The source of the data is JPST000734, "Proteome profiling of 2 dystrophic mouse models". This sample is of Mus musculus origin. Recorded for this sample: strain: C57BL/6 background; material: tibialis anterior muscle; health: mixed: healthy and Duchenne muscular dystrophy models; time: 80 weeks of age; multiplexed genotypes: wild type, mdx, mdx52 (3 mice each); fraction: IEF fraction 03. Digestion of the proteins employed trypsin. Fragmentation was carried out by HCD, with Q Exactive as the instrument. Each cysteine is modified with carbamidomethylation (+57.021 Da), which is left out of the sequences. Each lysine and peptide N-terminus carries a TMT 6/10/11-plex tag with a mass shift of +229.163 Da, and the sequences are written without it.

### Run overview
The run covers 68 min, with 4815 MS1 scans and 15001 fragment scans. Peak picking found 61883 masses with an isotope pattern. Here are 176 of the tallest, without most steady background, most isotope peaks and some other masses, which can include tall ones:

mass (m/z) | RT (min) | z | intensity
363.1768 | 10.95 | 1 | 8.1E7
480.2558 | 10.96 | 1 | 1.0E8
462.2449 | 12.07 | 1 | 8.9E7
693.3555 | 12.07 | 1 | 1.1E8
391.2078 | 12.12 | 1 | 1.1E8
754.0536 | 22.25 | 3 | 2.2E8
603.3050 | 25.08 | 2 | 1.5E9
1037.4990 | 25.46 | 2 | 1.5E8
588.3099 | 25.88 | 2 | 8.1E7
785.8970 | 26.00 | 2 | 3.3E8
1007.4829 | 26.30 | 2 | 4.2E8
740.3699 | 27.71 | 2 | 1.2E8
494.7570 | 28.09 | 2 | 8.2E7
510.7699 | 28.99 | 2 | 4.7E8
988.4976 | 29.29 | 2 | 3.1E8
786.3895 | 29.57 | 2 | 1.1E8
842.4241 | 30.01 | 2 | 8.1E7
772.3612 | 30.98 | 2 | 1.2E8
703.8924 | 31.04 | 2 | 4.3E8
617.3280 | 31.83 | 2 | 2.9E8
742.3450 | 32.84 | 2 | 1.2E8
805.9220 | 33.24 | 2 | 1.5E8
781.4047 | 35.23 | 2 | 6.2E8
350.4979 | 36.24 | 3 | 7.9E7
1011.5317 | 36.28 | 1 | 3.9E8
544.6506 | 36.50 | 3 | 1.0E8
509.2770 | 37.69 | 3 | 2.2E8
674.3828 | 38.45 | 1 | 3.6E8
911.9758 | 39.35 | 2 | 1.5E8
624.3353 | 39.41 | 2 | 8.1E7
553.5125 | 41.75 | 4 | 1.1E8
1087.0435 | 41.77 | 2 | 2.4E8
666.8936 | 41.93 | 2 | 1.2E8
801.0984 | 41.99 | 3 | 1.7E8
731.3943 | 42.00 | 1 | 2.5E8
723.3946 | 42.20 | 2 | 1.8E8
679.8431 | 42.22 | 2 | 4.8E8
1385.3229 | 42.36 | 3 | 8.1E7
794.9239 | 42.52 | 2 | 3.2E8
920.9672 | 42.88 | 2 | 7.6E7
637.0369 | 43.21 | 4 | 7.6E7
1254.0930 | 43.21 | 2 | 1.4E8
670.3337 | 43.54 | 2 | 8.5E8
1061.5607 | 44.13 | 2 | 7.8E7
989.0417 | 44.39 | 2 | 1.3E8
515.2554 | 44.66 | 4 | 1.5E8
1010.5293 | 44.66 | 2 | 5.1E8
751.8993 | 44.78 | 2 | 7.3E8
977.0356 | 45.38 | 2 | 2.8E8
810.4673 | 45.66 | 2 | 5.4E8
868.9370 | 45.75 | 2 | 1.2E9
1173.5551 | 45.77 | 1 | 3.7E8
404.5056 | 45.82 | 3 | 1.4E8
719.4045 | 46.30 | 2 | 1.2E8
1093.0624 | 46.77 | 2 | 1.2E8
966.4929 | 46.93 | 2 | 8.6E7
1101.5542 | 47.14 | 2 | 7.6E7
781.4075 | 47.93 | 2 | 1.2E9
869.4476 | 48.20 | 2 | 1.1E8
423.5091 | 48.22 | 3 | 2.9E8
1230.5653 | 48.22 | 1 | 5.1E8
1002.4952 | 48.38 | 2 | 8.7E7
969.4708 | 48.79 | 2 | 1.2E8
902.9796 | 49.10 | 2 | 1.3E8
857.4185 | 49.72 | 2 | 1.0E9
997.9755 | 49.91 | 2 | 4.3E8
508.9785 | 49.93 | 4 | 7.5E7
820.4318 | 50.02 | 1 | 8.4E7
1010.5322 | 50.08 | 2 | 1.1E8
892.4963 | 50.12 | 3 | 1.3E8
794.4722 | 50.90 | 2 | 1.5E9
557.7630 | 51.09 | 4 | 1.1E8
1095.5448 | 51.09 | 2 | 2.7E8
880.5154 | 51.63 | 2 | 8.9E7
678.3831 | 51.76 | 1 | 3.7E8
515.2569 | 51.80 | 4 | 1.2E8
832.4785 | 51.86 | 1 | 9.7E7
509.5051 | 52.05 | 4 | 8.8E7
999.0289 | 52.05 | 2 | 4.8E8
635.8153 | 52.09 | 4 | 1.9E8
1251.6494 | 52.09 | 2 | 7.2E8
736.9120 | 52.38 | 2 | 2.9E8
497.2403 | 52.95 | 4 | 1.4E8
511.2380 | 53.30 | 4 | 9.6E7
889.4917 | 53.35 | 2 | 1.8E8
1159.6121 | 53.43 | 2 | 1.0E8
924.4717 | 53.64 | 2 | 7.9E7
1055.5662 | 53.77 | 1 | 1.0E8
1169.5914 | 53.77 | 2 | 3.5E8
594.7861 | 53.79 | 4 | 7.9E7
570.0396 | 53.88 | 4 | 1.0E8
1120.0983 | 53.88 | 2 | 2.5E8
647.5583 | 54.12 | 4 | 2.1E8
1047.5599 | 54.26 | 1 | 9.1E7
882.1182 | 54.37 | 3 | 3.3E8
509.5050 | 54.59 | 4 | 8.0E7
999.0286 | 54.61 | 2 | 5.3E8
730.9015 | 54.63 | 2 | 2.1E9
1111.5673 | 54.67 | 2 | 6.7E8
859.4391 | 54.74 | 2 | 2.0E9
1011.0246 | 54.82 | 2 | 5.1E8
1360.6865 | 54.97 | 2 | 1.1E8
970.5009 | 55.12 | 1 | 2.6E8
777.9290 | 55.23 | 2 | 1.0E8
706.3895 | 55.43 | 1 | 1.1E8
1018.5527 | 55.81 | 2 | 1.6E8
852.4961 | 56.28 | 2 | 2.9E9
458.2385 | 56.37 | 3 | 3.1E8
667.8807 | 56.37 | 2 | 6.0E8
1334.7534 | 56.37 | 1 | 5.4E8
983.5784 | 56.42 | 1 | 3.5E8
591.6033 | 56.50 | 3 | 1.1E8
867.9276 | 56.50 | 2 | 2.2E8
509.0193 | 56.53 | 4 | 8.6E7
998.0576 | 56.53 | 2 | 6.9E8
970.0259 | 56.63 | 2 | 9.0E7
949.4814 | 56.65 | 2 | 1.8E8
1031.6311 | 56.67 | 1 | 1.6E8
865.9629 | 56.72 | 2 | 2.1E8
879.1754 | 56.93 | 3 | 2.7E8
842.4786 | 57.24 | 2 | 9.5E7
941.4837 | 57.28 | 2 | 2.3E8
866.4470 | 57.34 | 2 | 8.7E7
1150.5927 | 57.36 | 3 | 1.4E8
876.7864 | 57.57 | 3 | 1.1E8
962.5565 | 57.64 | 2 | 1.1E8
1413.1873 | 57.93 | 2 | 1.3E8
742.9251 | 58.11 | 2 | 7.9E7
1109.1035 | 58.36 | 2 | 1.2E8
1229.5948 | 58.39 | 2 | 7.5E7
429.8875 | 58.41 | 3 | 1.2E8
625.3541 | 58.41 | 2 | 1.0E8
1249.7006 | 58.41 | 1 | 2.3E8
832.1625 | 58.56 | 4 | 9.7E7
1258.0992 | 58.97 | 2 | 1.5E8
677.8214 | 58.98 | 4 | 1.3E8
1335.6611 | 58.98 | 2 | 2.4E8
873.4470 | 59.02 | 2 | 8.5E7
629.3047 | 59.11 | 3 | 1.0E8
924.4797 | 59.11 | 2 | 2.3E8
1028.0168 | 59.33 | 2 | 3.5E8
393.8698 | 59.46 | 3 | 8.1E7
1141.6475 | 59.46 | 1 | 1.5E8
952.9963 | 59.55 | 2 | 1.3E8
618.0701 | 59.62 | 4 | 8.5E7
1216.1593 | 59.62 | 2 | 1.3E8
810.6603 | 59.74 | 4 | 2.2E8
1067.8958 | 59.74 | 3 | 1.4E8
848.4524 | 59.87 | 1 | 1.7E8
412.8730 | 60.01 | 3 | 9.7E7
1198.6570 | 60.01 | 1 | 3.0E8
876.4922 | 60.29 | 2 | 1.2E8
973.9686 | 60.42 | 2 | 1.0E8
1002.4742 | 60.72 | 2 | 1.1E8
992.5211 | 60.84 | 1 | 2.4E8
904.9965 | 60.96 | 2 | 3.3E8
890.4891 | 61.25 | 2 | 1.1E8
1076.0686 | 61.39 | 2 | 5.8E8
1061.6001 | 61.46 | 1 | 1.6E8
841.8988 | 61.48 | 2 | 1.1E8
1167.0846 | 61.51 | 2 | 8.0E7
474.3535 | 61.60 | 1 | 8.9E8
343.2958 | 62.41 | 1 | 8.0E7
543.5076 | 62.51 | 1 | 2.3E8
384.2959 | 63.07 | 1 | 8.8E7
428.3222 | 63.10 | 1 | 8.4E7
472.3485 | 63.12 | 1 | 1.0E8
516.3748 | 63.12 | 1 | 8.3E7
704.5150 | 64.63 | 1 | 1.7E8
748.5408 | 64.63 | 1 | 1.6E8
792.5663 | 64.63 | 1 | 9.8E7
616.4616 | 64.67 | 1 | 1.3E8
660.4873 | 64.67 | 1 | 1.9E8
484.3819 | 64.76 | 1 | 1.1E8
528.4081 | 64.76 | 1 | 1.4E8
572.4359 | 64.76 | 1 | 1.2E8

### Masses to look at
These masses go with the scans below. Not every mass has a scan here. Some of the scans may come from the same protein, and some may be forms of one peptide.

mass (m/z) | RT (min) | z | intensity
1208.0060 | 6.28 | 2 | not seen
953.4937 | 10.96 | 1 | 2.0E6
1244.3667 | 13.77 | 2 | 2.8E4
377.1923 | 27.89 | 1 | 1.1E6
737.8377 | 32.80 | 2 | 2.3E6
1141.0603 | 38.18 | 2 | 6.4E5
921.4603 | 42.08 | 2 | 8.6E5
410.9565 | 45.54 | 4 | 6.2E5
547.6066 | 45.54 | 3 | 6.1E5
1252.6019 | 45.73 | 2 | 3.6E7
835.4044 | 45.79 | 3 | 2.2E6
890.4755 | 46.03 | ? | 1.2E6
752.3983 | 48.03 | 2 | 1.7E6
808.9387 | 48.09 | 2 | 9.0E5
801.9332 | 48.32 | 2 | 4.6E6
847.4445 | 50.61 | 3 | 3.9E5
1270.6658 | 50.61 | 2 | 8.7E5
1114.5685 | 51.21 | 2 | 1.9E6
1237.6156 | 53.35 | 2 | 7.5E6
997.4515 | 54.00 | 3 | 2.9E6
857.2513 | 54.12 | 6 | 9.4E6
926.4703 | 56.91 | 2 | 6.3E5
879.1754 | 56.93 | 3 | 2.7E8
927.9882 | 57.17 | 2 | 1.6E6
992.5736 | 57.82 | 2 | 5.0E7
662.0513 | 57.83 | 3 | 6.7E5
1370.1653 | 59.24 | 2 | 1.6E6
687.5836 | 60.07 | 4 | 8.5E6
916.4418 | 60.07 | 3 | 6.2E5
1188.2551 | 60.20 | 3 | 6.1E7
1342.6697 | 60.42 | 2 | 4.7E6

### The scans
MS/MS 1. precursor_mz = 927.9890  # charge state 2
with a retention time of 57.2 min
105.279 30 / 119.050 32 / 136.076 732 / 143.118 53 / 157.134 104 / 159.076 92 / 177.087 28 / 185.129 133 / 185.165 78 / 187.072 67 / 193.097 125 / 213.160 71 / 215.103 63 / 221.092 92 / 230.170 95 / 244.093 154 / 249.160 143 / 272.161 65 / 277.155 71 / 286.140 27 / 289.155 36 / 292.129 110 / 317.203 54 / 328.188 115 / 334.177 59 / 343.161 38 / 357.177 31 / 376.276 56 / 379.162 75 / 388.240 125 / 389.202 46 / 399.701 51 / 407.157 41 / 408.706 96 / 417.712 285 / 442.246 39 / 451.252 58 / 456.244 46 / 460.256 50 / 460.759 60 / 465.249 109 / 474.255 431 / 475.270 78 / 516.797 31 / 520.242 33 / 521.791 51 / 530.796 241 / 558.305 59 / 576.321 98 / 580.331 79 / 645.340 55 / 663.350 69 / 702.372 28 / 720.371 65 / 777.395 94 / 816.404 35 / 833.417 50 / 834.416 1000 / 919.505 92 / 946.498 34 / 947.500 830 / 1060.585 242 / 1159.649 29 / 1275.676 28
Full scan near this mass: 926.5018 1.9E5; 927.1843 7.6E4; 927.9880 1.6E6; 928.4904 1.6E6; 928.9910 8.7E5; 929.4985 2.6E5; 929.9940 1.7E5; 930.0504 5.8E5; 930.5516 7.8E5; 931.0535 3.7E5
Peptide call: SASTSGGGILVDAGYLAS, very high, 99%
From: Carbonyl reductase [NADPH] 2 (Cbr2, P08074)
Fragment assignments:
136.076 imm Y
157.134 internal LA-28
159.076 y2-18
177.087 y2
185.129 internal LA
185.165 internal LV-28
187.072 internal DA
193.097 internal GY-28
213.160 internal LV
215.103 internal VD
221.092 internal GY
230.170 tag ion
244.093 internal DAG
249.160 internal YL-28
272.161 y3-18
277.155 internal YL
286.140 internal VDA
292.129 internal AGY
317.203 b1
328.188 internal LVD
334.177 internal GYL
343.161 internal VDAG
388.240 b2
407.157 internal DAGY
475.270 b3
558.305 b4-18
576.321 b4
645.340 b5-18
663.350 b5
720.371 b6
777.395 b7
816.404 b8-18
834.416 b8
919.505 a9
947.500 b9
1060.585 b10
1159.649 b11

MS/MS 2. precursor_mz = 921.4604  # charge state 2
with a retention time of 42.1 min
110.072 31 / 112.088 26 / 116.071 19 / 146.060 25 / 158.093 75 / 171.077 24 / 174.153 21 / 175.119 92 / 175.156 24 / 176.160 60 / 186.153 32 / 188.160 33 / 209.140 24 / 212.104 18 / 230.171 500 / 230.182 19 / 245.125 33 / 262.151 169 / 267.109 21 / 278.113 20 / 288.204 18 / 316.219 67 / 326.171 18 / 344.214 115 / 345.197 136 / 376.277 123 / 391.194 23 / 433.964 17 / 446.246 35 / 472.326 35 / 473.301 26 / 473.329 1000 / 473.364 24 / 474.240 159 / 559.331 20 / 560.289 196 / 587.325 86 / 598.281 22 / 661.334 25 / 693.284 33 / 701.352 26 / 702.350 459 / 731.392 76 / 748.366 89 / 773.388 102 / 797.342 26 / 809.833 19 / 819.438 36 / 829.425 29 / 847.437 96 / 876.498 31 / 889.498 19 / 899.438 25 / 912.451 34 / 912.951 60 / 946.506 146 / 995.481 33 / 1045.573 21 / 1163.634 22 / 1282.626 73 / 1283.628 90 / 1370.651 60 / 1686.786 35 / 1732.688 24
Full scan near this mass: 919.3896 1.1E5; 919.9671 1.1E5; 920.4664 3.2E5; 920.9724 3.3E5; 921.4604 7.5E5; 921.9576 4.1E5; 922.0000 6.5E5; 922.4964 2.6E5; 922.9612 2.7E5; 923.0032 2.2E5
Peptide call: NTDTSVVVSW[Trp->Kynurenin]EESR, high, 85%
From: Myomesin-1 (Myom1, Q62234)
Fragment assignments:
112.088 imm R-17
158.093 y1-17
175.119 y1
230.171 tag ion
245.125 y2-17
262.151 y2
316.219 a1
344.214 b1
391.194 y3
560.289 b3
661.334 b4
693.284 y5-17
748.366 b5
797.342 y6
819.438 a6
829.425 b6-18
847.437 b6
912.451 precursor-18(2+)
912.951 precursor-17(2+)
946.506 b7
995.481 y8
1045.573 b8
1282.626 y11
1283.628 y11 iso1

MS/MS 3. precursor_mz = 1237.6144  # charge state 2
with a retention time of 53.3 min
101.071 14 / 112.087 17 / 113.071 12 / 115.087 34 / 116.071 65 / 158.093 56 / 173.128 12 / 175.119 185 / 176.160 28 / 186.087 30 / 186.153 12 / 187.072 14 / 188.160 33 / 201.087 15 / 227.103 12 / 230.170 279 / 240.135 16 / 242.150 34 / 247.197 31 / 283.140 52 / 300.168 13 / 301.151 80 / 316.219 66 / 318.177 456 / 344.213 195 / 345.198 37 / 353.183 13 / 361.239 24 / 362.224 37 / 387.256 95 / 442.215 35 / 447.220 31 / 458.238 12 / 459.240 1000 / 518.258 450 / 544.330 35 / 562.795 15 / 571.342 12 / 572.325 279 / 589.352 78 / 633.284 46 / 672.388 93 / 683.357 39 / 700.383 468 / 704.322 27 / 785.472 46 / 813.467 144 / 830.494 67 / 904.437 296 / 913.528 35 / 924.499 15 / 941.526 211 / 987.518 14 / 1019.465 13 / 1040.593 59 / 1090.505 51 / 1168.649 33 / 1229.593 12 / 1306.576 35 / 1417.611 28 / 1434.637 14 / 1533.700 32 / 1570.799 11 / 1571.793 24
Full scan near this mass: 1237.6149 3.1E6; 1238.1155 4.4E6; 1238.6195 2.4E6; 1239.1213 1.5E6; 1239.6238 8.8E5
Peptide call: NDLQLQVQSEADSLADAEE[Methyl]R, high, 90%
From: Myosin-1 (Myh1, Q5SX40) (or a close relative)
Fragment assignments:
101.071 imm Q
112.087 imm R-17
158.093 y1-17
175.119 y1
187.072 internal AD
201.087 internal EA
230.170 tag ion
242.150 internal LQ
300.168 y2-18
301.151 y2-17
316.219 a1
318.177 y2
344.213 b1
442.215 b2-17
447.220 y3
459.240 b2
518.258 y4
544.330 a3
572.325 b3
633.284 y5
672.388 a4
683.357 b4-17
700.383 b4
704.322 y6
785.472 a5
813.467 b5
904.437 y8
913.528 a6
924.499 b6-17
941.526 b6
1019.465 y9
1040.593 b7
1090.505 y10
1168.649 b8
1306.576 y12
1417.611 y13-17
1434.637 y13
1533.700 y14
1570.799 b12

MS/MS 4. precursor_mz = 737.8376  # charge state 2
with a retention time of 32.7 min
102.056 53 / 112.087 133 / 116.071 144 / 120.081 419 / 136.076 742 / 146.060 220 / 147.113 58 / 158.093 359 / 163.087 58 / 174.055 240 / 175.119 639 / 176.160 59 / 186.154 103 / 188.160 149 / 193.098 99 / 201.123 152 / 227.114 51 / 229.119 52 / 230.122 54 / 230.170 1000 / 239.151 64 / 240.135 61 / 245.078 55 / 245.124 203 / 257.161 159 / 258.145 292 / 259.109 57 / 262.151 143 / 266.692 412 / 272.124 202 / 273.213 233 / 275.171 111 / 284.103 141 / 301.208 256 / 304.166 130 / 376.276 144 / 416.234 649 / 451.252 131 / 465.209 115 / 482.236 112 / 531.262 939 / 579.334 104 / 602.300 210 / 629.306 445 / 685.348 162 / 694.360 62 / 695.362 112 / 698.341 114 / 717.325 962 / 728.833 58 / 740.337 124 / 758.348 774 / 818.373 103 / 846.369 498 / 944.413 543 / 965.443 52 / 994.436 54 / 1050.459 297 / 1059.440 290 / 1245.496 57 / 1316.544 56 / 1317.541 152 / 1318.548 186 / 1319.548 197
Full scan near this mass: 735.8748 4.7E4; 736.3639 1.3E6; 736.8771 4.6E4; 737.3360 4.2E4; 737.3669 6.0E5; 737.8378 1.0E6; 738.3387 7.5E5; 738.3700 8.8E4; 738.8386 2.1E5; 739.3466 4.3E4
Peptide call: ADDADEFGYSR, very high, 99%
From: Staphylococcal nuclease domain-containing protein 1 (Snd1, Q78PY7)
Fragment assignments:
102.056 imm E
112.087 imm R-17
120.081 imm F
136.076 imm Y
158.093 y1-17
175.119 y1
230.170 tag ion
245.078 internal DE
245.124 y2-17
262.151 y2
273.213 a1
301.208 b1
416.234 b2
465.209 y4-17
482.236 y4
531.262 b3
602.300 b4
629.306 y5
717.325 b5
728.833 precursor-18(2+)
740.337 y6-18
758.348 y6
818.373 a6
846.369 b6
944.413 y8
1050.459 b8
1059.440 y9

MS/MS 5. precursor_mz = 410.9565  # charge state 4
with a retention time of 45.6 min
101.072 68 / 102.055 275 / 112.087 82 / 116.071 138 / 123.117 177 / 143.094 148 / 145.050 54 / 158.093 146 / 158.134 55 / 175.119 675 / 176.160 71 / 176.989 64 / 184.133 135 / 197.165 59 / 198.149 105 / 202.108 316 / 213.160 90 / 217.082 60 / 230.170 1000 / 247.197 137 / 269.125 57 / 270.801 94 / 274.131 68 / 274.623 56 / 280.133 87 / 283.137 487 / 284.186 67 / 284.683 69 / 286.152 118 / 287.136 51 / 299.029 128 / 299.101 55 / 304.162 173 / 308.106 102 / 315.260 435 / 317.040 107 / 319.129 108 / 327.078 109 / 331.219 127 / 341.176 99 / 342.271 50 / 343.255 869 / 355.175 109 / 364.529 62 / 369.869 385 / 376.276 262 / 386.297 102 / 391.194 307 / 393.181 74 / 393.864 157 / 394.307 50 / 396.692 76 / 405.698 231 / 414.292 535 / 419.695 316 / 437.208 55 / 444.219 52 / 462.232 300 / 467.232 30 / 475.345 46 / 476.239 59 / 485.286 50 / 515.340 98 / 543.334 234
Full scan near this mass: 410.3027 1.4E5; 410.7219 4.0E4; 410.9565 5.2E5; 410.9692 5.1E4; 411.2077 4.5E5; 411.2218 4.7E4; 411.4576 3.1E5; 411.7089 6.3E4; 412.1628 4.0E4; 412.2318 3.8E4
Peptide call: IAEQELLDASER plus a calcium ion in place of two protons (+37.947 Da), site not determined, high, 90%
From: Myosin-1 (Myh1, Q5SX40) (or a close relative)
Fragment assignments:
101.072 imm Q
102.055 imm E
112.087 imm R-17
158.093 y1-17
175.119 y1
230.170 tag ion
286.152 y2-18
287.136 y2-17
299.101 y5-18(2+)
304.162 y2
308.106 y5(2+)
315.260 a1
343.255 b1
386.297 a2
391.194 y3
414.292 b2
444.219 y4-18
462.232 y4
515.340 a3
543.334 b3

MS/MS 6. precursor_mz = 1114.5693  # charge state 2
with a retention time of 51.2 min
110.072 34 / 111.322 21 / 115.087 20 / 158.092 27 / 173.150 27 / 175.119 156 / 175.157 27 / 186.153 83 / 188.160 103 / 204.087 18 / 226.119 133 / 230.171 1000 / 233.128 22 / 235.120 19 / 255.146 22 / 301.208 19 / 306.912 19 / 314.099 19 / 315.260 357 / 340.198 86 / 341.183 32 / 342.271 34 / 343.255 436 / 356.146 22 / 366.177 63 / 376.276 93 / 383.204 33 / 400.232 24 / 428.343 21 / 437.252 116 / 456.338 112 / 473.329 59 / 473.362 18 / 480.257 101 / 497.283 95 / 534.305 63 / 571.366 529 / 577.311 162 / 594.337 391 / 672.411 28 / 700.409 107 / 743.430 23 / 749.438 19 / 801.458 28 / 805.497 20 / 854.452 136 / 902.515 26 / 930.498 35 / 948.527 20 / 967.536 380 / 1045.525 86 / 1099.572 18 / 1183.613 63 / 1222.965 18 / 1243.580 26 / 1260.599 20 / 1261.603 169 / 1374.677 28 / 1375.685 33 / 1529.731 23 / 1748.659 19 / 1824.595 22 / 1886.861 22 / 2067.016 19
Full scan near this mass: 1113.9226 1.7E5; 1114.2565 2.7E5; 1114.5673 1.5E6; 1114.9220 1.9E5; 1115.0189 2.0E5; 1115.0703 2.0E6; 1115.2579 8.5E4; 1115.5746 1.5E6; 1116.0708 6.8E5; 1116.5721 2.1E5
Peptide call: ILDETEDTDLPYPPPQR, very high, 99%
From: Dysferlin (Dysf, Q9ESD7)
Fragment assignments:
158.092 y1-17
175.119 y1
226.119 internal PQ
230.171 tag ion
315.260 a1
343.255 b1
383.204 y3-17
400.232 y3
428.343 a2
456.338 b2
480.257 y4-17
497.283 y4
571.366 b3
577.311 y5-17
594.337 y5
672.411 a4
700.409 b4
801.458 b5
854.452 y7
930.498 b6
967.536 y8
1045.525 b7
1183.613 y10
1243.580 b9-18
1261.603 b9
1374.677 b10
1375.685 b10 iso1

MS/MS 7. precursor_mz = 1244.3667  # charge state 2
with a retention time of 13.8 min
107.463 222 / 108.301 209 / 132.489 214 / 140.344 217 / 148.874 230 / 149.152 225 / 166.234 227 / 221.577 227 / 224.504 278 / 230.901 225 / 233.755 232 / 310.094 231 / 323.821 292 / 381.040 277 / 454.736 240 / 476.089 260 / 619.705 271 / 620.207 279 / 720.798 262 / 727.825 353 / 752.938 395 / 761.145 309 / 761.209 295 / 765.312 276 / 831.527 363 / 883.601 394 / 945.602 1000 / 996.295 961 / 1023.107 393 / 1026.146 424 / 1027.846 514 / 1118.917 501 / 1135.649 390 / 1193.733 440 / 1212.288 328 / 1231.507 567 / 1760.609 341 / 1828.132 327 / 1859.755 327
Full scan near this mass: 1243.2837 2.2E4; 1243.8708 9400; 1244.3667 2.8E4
Peptide call: no peptide assigned

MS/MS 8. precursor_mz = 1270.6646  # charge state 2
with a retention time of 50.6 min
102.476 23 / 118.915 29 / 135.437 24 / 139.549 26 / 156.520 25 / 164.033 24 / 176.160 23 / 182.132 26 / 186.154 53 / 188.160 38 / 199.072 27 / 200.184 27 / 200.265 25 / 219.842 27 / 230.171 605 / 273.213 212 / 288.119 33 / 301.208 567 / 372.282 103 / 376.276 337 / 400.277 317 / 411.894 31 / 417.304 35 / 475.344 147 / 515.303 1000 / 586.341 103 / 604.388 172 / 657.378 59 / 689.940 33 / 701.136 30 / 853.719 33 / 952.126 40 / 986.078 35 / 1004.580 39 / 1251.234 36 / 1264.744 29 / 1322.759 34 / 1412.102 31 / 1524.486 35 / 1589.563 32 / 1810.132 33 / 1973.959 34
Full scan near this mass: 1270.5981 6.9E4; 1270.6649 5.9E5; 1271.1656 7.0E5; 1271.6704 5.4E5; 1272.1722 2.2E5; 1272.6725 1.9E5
Peptide call: AVN[Deamidated]AAGLSEYSQDSEAIEVK, high, 90%
From: Myomesin-1 (Myom1, Q62234)
Fragment assignments:
230.171 tag ion
273.213 a1
288.119 internal SEA
301.208 b1
372.282 a2
376.276 y1
400.277 b2
475.344 y2
515.303 b3
586.341 b4
604.388 y3
657.378 b5
1004.580 y7

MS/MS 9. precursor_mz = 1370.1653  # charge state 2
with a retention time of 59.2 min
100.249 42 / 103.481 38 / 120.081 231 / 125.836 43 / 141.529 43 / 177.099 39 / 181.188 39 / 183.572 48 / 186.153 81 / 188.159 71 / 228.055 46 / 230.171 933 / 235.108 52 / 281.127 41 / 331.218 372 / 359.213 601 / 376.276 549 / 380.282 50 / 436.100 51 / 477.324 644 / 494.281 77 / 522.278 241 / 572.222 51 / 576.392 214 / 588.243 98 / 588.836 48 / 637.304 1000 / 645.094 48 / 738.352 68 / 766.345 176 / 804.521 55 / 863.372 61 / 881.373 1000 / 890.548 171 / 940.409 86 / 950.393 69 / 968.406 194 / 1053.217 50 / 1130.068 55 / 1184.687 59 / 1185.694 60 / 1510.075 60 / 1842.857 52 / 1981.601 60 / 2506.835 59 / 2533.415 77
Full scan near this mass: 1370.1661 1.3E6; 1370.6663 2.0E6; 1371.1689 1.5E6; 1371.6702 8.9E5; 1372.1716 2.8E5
Peptide call: EYDEDSPGGNFDFFSNLVTK, very high, 99%
From: Epimerase family protein SDR39U1 (Sdr39u1, Q5M8N4)
Fragment assignments:
120.081 imm F
230.171 tag ion
235.108 internal FS
331.218 a1
359.213 b1
376.276 y1
477.324 y2
494.281 a2
522.278 b2
576.392 y3
588.243 internal PGGNFD
637.304 b3
738.352 a4
766.345 b4
881.373 b5
890.548 y6
940.409 a6
950.393 b6-18
968.406 b6
1184.687 y8
1185.694 y8 iso1

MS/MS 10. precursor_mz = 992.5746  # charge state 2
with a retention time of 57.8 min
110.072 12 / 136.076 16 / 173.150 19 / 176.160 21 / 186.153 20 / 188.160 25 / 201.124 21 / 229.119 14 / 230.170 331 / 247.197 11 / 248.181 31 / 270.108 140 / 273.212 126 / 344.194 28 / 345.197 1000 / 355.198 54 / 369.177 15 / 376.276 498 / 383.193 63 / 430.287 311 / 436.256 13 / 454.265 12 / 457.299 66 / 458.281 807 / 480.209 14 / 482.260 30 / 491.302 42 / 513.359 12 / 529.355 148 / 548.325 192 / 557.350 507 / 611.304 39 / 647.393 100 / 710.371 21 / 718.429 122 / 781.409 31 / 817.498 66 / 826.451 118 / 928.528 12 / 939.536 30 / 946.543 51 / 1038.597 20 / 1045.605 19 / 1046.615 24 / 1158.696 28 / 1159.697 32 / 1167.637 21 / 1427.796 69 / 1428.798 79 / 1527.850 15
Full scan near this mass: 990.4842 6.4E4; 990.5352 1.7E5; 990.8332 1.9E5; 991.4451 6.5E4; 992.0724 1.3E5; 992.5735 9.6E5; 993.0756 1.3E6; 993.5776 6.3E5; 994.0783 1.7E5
Peptide call: DIVPGDIVEVAVGDK, very high, 99%
From: Sarcoplasmic/endoplasmic reticulum calcium ATPase 1 (Atp2a1, Q8R429) (or a close relative)
Fragment assignments:
201.124 internal DI-28
229.119 internal DI
230.170 tag ion
270.108 internal PGD
345.197 b1
369.177 internal VPGD
376.276 y1
383.193 internal PGDI
430.287 a2
458.281 b2
482.260 internal PGDIV
491.302 y2
529.355 a3
548.325 y3
557.350 b3
611.304 internal PGDIVE
647.393 y4
718.429 y5
817.498 y6
826.451 b6
928.528 y7-18
939.536 b7
946.543 y7
1038.597 b8
1045.605 y8
1046.615 y8 iso1
1158.696 y9
1159.697 y9 iso1
1167.637 b9
1427.796 y12
1428.798 y12 iso1

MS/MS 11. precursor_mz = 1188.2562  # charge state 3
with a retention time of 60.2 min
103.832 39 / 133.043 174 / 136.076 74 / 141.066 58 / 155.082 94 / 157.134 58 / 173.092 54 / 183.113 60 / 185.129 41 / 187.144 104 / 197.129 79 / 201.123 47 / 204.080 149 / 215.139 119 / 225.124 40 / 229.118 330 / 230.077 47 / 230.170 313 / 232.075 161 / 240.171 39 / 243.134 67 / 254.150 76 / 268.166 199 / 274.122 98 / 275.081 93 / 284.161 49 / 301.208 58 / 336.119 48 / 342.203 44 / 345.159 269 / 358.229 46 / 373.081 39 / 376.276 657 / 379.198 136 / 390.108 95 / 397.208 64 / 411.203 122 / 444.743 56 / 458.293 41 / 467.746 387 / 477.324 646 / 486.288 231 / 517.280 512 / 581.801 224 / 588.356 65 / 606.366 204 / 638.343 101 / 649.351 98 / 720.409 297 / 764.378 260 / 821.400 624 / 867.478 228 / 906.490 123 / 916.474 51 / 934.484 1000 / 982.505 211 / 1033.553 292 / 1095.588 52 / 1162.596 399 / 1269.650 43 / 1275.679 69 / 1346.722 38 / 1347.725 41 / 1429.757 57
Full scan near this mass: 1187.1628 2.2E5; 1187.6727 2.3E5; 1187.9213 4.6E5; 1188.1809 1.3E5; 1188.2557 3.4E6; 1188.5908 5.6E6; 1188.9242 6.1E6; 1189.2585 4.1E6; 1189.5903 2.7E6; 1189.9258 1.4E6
Peptide call: AGQYDGLVELATICALCNDSSLDFNETK, very high, 99%
From: Sarcoplasmic/endoplasmic reticulum calcium ATPase 1 (Atp2a1, Q8R429)
Fragment assignments:
133.043 imm C(cam)
136.076 imm Y
155.082 internal AT-18
157.134 internal LA-28
173.092 internal AT
183.113 internal SL-18
185.129 internal LA
187.144 internal TI-28
197.129 internal TI-18
201.123 internal SL
204.080 internal CA-28
215.139 internal TI
225.124 internal EL-18
229.118 internal VE
230.077 internal ND
230.170 tag ion
232.075 internal CA
243.134 internal EL
274.122 internal IC
275.081 internal CN
301.208 b1
336.119 internal YDG
342.203 internal LVE
345.159 internal ICA
358.229 b2
376.276 y1
390.108 internal CND
458.293 a3
477.324 y2
486.288 b3
588.356 y3-18
606.366 y3
649.351 b4
720.409 y4
764.378 b5
821.400 b6
867.478 y5
906.490 a7
916.474 b7-18
934.484 b7
982.505 y6
1033.553 b8
1095.588 y7
1162.596 b9
1269.650 y9
1275.679 b10
1346.722 b11
1347.725 b11 iso1
1429.757 b12-18

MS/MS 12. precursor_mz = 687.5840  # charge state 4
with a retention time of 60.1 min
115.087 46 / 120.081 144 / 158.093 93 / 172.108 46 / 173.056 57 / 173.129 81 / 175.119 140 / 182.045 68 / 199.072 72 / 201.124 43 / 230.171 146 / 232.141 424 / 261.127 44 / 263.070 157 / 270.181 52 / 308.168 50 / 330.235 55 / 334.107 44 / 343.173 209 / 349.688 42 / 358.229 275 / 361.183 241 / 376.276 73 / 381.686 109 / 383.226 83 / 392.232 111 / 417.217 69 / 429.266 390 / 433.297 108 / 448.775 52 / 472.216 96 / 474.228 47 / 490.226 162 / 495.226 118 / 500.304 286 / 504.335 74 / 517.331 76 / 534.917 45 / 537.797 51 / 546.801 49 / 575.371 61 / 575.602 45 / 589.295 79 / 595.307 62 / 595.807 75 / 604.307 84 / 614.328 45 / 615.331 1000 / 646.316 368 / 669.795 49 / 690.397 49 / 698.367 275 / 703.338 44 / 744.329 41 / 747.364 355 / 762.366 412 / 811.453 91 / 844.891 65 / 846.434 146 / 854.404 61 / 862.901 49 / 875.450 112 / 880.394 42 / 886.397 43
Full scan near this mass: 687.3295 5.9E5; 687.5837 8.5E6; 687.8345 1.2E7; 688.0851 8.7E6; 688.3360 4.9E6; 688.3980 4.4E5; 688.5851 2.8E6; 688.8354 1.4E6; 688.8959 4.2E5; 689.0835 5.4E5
Peptide call: QAADM[Oxidation]ILLDDNFASIVTGVEEGR with a calcium ion in place of two protons (+37.947 Da) (unlocalised), high, 90%
From: Sodium/potassium-transporting ATPase subunit alpha-2 (Atp1a2, Q6PIE5) (or a close relative)
Fragment assignments:
120.081 imm F
158.093 y1-17
173.129 internal SI-28
175.119 y1
201.124 internal SI
230.171 tag ion
232.141 y2
261.127 internal M[Oxidation]I
263.070 internal DM[Oxidation]
330.235 a1
334.107 internal ADM[Oxidation]
343.173 y3-18
358.229 b1
361.183 y3
429.266 b2
472.216 y4-18
490.226 y4
500.304 b3
589.295 y5
615.331 b4
646.316 y6
698.367 b5-64
747.364 y7
762.366 b5
811.453 b6-64
846.434 y8
875.450 b6
880.394 y16(2+)

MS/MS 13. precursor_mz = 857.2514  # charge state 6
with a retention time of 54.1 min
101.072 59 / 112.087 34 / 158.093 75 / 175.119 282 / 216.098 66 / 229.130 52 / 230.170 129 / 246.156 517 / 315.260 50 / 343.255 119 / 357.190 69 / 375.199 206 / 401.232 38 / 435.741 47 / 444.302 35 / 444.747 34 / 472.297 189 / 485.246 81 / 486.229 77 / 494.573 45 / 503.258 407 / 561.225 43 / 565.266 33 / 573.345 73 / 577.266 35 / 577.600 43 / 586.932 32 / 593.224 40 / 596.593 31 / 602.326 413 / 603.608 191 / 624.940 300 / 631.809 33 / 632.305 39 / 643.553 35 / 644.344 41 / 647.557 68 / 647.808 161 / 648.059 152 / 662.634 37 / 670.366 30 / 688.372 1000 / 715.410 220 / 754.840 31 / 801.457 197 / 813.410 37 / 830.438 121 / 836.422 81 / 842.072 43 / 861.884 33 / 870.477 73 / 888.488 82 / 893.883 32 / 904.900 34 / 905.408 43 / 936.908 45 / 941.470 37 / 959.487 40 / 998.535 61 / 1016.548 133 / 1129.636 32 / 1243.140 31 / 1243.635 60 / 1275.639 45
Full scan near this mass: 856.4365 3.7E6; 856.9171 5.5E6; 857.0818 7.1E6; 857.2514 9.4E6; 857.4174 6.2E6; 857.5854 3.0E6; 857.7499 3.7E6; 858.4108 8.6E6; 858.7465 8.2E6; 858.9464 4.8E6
Peptide call: unassigned

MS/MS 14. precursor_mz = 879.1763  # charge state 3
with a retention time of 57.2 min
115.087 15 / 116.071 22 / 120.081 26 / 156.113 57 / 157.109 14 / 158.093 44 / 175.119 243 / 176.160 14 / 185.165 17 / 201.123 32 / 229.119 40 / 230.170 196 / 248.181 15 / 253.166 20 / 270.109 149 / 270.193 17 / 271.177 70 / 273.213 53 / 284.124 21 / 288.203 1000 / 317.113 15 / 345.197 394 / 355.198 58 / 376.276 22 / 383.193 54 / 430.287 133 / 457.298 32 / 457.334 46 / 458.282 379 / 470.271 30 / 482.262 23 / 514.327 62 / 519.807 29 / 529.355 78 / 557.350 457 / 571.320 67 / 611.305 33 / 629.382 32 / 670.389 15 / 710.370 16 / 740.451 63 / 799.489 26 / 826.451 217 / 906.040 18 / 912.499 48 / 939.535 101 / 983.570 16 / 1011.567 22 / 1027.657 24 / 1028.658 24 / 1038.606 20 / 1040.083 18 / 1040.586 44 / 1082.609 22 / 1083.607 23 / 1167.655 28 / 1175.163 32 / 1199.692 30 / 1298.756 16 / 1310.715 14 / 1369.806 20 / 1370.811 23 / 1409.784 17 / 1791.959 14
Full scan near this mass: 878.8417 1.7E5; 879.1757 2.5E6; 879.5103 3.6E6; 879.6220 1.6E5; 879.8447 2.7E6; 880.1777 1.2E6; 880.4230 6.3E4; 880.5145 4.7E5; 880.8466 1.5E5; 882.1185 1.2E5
Relative to scan 10, the neutral mass is about 651.37 Da heavier. The peaks in common include scan 10's b1, b2, b3, b6, b7, b8 and b9. Shifted by that mass: that scan's y1 to 1027.657 (y7 here), y3 to 1199.692 (y9 here), y4 to 1298.756 (y10 here), y5 to 1369.806 (y11 here).
Peptide call: DIVPGDIVEVAVGDKVPADIR, moderate, 70%; alternatively DIVPGDIVEVAVGDKVPADLR, very low, 25%
Leucine and isoleucine cannot be told apart here.
From: Sarcoplasmic/endoplasmic reticulum calcium ATPase 1 (Atp2a1, Q8R429) (or a close relative)
Fragment assignments under the best match:
157.109 y1-18
158.093 y1-17
175.119 y1
201.123 internal DI-28
229.119 internal DI
230.170 tag ion
270.109 internal PGD
270.193 y2-18
271.177 y2-17
284.124 internal PAD
288.203 y2
345.197 b1
383.193 internal PGDI
430.287 a2
457.334 internal KV
458.282 b2
482.262 internal PGDIV
514.327 y7(2+)
529.355 a3
557.350 b3
571.320 y5
611.305 internal PGDIVE
629.382 internal VGDK
670.389 y6
826.451 b6
939.535 b7
983.570 b15(2+)
1027.657 y7
1028.658 y7 iso1
1038.606 b8
1040.083 y18(2+)
1167.655 b9
1199.692 y9
1298.756 y10
1369.806 y11
1370.811 y11 iso1

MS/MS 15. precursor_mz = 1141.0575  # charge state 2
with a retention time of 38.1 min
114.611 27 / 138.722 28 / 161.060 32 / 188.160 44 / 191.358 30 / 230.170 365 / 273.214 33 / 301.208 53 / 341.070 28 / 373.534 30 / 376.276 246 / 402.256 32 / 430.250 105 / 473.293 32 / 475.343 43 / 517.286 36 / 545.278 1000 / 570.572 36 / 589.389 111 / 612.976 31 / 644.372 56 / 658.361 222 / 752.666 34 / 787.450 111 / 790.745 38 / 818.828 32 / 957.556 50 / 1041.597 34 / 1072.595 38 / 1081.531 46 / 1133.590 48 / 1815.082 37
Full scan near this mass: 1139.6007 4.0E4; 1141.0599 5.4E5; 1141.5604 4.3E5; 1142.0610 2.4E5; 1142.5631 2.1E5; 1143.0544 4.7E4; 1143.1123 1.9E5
Peptide call: AEDLPQM[Oxidation]DDAVM[Oxidation]DNVK, high, 90%
From: Dysferlin (Dysf, Q9ESD7)
Fragment assignments:
230.170 tag ion
273.214 a1
301.208 b1
376.276 y1
402.256 a2
430.250 b2
475.343 y2
517.286 a3
545.278 b3
589.389 y3
658.361 b4
787.450 y5-64
957.556 y7-64
1081.531 b8-64

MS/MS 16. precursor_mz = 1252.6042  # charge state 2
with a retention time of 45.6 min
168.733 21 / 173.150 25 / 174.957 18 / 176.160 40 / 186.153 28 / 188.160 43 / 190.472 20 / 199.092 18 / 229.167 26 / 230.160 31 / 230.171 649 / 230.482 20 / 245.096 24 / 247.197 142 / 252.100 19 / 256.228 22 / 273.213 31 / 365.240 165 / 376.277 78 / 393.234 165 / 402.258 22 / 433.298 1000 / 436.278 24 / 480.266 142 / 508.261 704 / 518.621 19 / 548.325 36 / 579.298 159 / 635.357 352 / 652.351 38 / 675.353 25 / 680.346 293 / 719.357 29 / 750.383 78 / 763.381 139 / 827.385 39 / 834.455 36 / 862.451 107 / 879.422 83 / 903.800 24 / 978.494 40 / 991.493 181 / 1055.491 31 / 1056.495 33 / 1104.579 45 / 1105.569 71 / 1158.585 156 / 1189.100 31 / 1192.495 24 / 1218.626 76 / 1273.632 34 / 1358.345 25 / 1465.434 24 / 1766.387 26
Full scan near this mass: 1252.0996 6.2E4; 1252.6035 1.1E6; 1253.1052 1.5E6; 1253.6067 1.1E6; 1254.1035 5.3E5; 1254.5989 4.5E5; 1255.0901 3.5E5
Peptide call: YDATM[Oxidation]VEINPM[Oxidation]VEDSDGK, very high, 99%
From: Succinate--CoA ligase [ADP-forming] subunit beta, mitochondrial (Sucla2, Q9Z2I9)
Fragment assignments:
230.171 tag ion
245.096 internal PM[Oxidation]
365.240 a1
376.277 y1
393.234 b1
433.298 y2
480.266 a2
508.261 b2
548.325 y3
579.298 b3
635.357 y4
652.351 a4
680.346 b4
750.383 y5
763.381 b5-64
827.385 b5
862.451 b6-64
879.422 y6
978.494 y7
991.493 b7-64
1055.491 b7
1056.495 y17(2+)
1104.579 b8-64
1158.585 y9-64
1218.626 b9-64

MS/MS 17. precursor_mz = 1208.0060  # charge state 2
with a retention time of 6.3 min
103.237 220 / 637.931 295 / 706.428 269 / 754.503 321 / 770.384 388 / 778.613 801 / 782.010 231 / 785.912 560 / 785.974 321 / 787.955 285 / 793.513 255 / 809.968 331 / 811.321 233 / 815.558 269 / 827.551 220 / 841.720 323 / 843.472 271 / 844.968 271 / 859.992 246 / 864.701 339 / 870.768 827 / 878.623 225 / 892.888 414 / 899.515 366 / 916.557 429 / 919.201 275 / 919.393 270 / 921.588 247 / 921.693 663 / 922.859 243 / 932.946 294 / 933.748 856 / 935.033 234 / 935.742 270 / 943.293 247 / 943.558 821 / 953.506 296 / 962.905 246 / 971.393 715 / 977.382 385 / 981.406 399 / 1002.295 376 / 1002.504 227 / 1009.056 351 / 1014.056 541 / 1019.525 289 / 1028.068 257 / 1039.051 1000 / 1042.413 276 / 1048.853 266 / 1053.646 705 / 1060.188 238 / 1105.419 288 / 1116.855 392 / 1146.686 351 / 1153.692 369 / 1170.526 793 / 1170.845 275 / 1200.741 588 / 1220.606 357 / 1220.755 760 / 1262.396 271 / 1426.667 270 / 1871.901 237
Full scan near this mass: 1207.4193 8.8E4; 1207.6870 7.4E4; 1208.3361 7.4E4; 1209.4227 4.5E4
Peptide call: unidentified

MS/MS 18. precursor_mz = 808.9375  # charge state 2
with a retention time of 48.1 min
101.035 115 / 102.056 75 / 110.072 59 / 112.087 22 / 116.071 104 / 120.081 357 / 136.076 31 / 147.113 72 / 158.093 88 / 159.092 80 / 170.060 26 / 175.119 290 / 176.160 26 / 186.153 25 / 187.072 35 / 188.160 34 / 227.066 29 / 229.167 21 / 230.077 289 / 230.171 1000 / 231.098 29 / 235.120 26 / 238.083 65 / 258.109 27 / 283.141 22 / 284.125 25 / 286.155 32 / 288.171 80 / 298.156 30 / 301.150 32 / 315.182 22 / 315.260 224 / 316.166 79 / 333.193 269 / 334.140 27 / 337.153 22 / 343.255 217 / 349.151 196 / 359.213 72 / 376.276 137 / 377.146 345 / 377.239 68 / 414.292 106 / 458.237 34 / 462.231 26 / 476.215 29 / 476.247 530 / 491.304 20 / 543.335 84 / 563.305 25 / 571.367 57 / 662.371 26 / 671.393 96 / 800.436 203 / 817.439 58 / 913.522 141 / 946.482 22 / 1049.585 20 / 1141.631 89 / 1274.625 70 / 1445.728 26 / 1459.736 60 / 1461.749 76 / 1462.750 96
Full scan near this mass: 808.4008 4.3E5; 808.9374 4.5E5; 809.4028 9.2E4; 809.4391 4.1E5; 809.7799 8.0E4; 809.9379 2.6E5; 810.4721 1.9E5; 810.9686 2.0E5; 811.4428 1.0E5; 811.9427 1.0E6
Compared with scan 5, this peptide measures about 23.94 Da lighter. Shared peaks include scan 5's b1, b2, b3 and y1.
Peptide call: IAEQELLDASE[Methyl]R, high, 90%
From: Myosin-1 (Myh1, Q5SX40) (or a close relative)
Fragment assignments:
102.056 imm E
112.087 imm R-17
158.093 y1-17
175.119 y1
230.171 tag ion
301.150 y2-17
315.260 a1
343.255 b1
414.292 b2
458.237 y4-18
476.247 y4
543.335 b3
671.393 b4
800.436 b5
817.439 y7
913.522 b6
946.482 y8
1141.631 b8
1274.625 y11

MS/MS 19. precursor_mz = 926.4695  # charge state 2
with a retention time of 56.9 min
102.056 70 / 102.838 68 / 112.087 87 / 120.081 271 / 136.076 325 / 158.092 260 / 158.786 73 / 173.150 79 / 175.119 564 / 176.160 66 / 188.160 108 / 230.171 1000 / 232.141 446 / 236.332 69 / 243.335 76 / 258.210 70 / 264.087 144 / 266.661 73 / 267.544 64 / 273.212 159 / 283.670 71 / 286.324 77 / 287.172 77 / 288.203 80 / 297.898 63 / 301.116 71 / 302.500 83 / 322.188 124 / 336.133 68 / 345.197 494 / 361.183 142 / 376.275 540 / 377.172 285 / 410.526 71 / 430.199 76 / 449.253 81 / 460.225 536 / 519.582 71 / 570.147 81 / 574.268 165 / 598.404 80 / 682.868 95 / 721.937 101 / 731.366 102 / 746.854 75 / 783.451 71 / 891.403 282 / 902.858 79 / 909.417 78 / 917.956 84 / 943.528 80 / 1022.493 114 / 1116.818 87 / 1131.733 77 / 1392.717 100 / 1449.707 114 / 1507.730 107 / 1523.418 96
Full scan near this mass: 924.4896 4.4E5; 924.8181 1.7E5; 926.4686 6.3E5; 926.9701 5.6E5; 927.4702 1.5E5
Peptide call: DDNFSTIVAAVEEGR, very high, 99%
From: Sarcoplasmic/endoplasmic reticulum calcium ATPase 1 (Atp2a1, Q8R429) (or a close relative)
Fragment assignments:
102.056 imm E
112.087 imm R-17
120.081 imm F
158.092 y1-17
175.119 y1
230.171 tag ion
232.141 y2
345.197 b1
361.183 y3
460.225 b2
574.268 b3
731.366 y7
891.403 b6-18
909.417 b6
917.956 precursor-17(2+)
943.528 y9
1022.493 b7
1392.717 y13
1507.730 y14

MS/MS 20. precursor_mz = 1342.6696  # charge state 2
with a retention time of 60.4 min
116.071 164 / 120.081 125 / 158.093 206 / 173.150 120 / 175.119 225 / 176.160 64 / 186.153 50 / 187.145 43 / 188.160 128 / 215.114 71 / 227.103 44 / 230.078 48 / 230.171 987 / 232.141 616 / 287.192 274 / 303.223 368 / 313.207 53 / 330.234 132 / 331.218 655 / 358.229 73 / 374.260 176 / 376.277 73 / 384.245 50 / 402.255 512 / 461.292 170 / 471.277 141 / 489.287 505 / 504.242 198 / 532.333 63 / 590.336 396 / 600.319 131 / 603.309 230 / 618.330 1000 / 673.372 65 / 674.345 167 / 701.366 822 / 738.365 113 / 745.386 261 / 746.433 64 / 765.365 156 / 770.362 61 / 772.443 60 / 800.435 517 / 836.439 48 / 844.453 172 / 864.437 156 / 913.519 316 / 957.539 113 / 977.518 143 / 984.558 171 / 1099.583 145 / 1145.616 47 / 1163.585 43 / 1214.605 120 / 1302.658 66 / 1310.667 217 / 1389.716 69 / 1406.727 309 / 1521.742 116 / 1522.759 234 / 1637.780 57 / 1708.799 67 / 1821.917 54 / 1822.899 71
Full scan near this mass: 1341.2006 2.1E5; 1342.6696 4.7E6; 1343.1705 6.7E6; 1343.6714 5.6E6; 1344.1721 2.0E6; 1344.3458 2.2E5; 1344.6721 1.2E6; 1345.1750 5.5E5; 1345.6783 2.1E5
Peptide call: TASEM[Oxidation]VLADDNFSTIVAAVE[Methyl]EGR, low, 45%; alternatively TASEM[Oxidation]VLADDNFSTIVAAVEE[Methyl]GR, low, 45%
Same sequence; the site is what is uncertain.
From: Sarcoplasmic/endoplasmic reticulum calcium ATPase 1 (Atp2a1, Q8R429) (or a close relative)
Fragment assignments under the best match:
120.081 imm F
158.093 y1-17
175.119 y1
215.114 y2-17
230.078 internal DN
230.171 tag ion
232.141 y2
303.223 a1
331.218 b1
374.260 a2
384.245 b2-18
402.255 b2
461.292 a3
471.277 b3-18
489.287 b3
504.242 y4
590.336 a4
600.319 b4-18
603.309 y5
618.330 b4
674.345 y6
701.366 b5-64
745.386 y7
765.365 b5
800.435 b6-64
836.439 a6
844.453 y8
864.437 b6
913.519 b7-64
957.539 y9
977.518 b7
984.558 b8-64
1099.583 b9-64
1145.616 y11
1163.585 b9
1214.605 b10-64
1310.667 precursor-64(2+)
1406.727 y13
1521.742 y14

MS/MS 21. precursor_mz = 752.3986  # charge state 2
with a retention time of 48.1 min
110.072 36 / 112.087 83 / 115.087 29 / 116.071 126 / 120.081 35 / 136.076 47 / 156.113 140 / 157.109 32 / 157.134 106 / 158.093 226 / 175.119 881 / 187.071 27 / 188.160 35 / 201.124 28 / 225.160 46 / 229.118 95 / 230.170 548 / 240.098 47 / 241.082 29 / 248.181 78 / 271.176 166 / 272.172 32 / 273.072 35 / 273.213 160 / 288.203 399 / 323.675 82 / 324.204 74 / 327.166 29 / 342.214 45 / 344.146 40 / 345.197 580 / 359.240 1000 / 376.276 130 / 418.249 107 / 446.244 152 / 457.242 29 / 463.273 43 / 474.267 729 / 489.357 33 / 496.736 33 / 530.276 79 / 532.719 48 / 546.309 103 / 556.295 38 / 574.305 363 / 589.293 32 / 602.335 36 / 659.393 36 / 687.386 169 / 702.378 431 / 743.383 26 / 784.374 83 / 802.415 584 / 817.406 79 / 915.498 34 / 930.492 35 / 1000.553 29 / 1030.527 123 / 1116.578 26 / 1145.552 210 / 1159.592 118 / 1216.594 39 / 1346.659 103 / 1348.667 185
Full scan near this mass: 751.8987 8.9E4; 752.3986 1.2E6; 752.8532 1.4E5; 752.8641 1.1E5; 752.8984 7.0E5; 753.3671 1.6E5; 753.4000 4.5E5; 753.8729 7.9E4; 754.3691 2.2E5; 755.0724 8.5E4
Peptide call: unidentified

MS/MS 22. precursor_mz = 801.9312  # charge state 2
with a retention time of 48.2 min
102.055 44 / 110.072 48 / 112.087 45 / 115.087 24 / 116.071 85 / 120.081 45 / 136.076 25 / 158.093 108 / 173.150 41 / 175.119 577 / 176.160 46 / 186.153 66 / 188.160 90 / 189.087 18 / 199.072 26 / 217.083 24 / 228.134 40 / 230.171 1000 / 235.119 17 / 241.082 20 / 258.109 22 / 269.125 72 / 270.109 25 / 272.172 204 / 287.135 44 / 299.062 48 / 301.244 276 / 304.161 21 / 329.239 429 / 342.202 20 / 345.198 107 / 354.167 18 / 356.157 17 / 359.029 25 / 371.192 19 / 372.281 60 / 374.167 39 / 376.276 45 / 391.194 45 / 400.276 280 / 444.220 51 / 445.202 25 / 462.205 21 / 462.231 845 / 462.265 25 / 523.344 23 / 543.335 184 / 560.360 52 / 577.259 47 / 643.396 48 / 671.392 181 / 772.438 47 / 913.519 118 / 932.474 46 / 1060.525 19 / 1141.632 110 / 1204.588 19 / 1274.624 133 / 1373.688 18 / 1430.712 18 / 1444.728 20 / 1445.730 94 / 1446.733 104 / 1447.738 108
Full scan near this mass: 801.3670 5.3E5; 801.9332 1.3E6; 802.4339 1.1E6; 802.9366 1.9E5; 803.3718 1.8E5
Relative to scan 18, this peptide measures about 14.01 Da lighter. Shared peaks include scan 18's b3, b4, b6, b8 and y1. Shifted by that mass: scan 18's y4 to 462.231, y8 to 932.474.
Peptide call: IAEQELLDASER, very high, 99%
From: Myosin-1 (Myh1, Q5SX40) (or a close relative)
Fragment assignments:
102.055 imm E
112.087 imm R-17
158.093 y1-17
175.119 y1
230.171 tag ion
287.135 y2-17
304.161 y2
342.202 internal LLD
371.192 internal QEL
374.167 y3-17
391.194 y3
444.220 y4-18
445.202 y4-17
462.231 y4
543.335 b3
577.259 y5
643.396 a4
671.392 b4
913.519 b6
932.474 y8
1060.525 y9
1141.632 b8

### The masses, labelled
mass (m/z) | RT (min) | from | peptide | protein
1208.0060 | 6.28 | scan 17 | unlabelled | -
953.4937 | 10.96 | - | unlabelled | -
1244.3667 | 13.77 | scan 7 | unlabelled | -
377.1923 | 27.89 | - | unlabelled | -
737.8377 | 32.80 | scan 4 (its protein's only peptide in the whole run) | ADDADEFGYSR | Snd1 (rests on one peptide)
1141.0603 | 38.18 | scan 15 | AEDLPQM[Oxidation]DDAVM[Oxidation]DNVK | Dysf
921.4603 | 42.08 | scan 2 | NTDTSVVVSW[Trp->Kynurenin]EESR | Myom1
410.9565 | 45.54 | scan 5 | IAEQELLDASER with a calcium ion in place of two protons (+37.947 Da); the site is not settled | Myh1 (or a close relative)
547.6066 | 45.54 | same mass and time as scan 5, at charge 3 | IAEQELLDASER with a calcium ion in place of two protons (+37.947 Da); the site is not settled | Myh1 (or a close relative)
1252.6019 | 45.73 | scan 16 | YDATM[Oxidation]VEINPM[Oxidation]VEDSDGK | Sucla2
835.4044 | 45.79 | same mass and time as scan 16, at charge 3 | YDATM[Oxidation]VEINPM[Oxidation]VEDSDGK | Sucla2
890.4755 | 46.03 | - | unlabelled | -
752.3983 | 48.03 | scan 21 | unlabelled | -
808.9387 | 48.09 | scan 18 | IAEQELLDASE[Methyl]R | Myh1 (or a close relative)
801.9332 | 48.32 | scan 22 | IAEQELLDASER | Myh1 (or a close relative)
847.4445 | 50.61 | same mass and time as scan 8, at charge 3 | AVN[Deamidated]AAGLSEYSQDSEAIEVK | Myom1
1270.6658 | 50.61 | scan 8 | AVN[Deamidated]AAGLSEYSQDSEAIEVK | Myom1
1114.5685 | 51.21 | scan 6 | ILDETEDTDLPYPPPQR | Dysf
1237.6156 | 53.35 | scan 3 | NDLQLQVQSEADSLADAEE[Methyl]R | Myh1 (or a close relative)
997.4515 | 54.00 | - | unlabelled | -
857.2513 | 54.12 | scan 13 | unlabelled | -
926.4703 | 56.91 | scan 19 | DDNFSTIVAAVEEGR | Atp2a1 (or a close relative)
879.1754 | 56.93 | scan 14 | DIVPGDIVEVAVGDKVPADIR (I or L uncertain) | Atp2a1 (or a close relative)
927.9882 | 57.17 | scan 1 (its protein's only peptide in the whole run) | SASTSGGGILVDAGYLAS | Cbr2 (rests on one peptide)
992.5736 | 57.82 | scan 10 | DIVPGDIVEVAVGDK | Atp2a1 (or a close relative)
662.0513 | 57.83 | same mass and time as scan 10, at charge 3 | DIVPGDIVEVAVGDK | Atp2a1 (or a close relative)
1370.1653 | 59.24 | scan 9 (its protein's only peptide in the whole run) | EYDEDSPGGNFDFFSNLVTK | Sdr39u1 (rests on one peptide)
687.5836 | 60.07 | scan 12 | QAADM[Oxidation]ILLDDNFASIVTGVEEGR, carrying a calcium ion in place of two protons (+37.947 Da) at an undetermined site | Atp1a2 (or a close relative)
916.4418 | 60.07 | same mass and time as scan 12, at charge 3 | QAADM[Oxidation]ILLDDNFASIVTGVEEGR + a calcium ion in place of two protons (+37.947 Da) (site open) | Atp1a2 (or a close relative)
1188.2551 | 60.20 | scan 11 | AGQYDGLVELATICALCNDSSLDFNETK | Atp2a1
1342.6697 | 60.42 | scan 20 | TASEM[Oxidation]VLADDNFSTIVAAVE[Methyl]EGR (site uncertain) | Atp2a1 (or a close relative)

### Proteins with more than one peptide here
- Scans 2 and 8: 2 peptides of Myomesin-1 (Myom1, Q62234). These scans cover residues 730-743 and 793-812 of its 1667 residues.
- Scans 3, 5, 18 and 22: 2 peptides of Myosin-1 (Myh1, Q5SX40). These scans cover residues 892-911 and 1708-1719 of its 1942 residues. Each could also come from a close relative.
- Scans 6 and 15: 2 peptides of Dysferlin (Dysf, Q9ESD7). These scans cover residues 390-405 and 1308-1324 of its 2090 residues.
- Scans 10, 11, 14, 19 and 20: 5 peptides of Sarcoplasmic/endoplasmic reticulum calcium ATPase 1 (Atp2a1, Q8R429). These scans cover residues 144-164, 404-431 and 729-751 of its 994 residues. 4 of the peptides could also come from a close relative.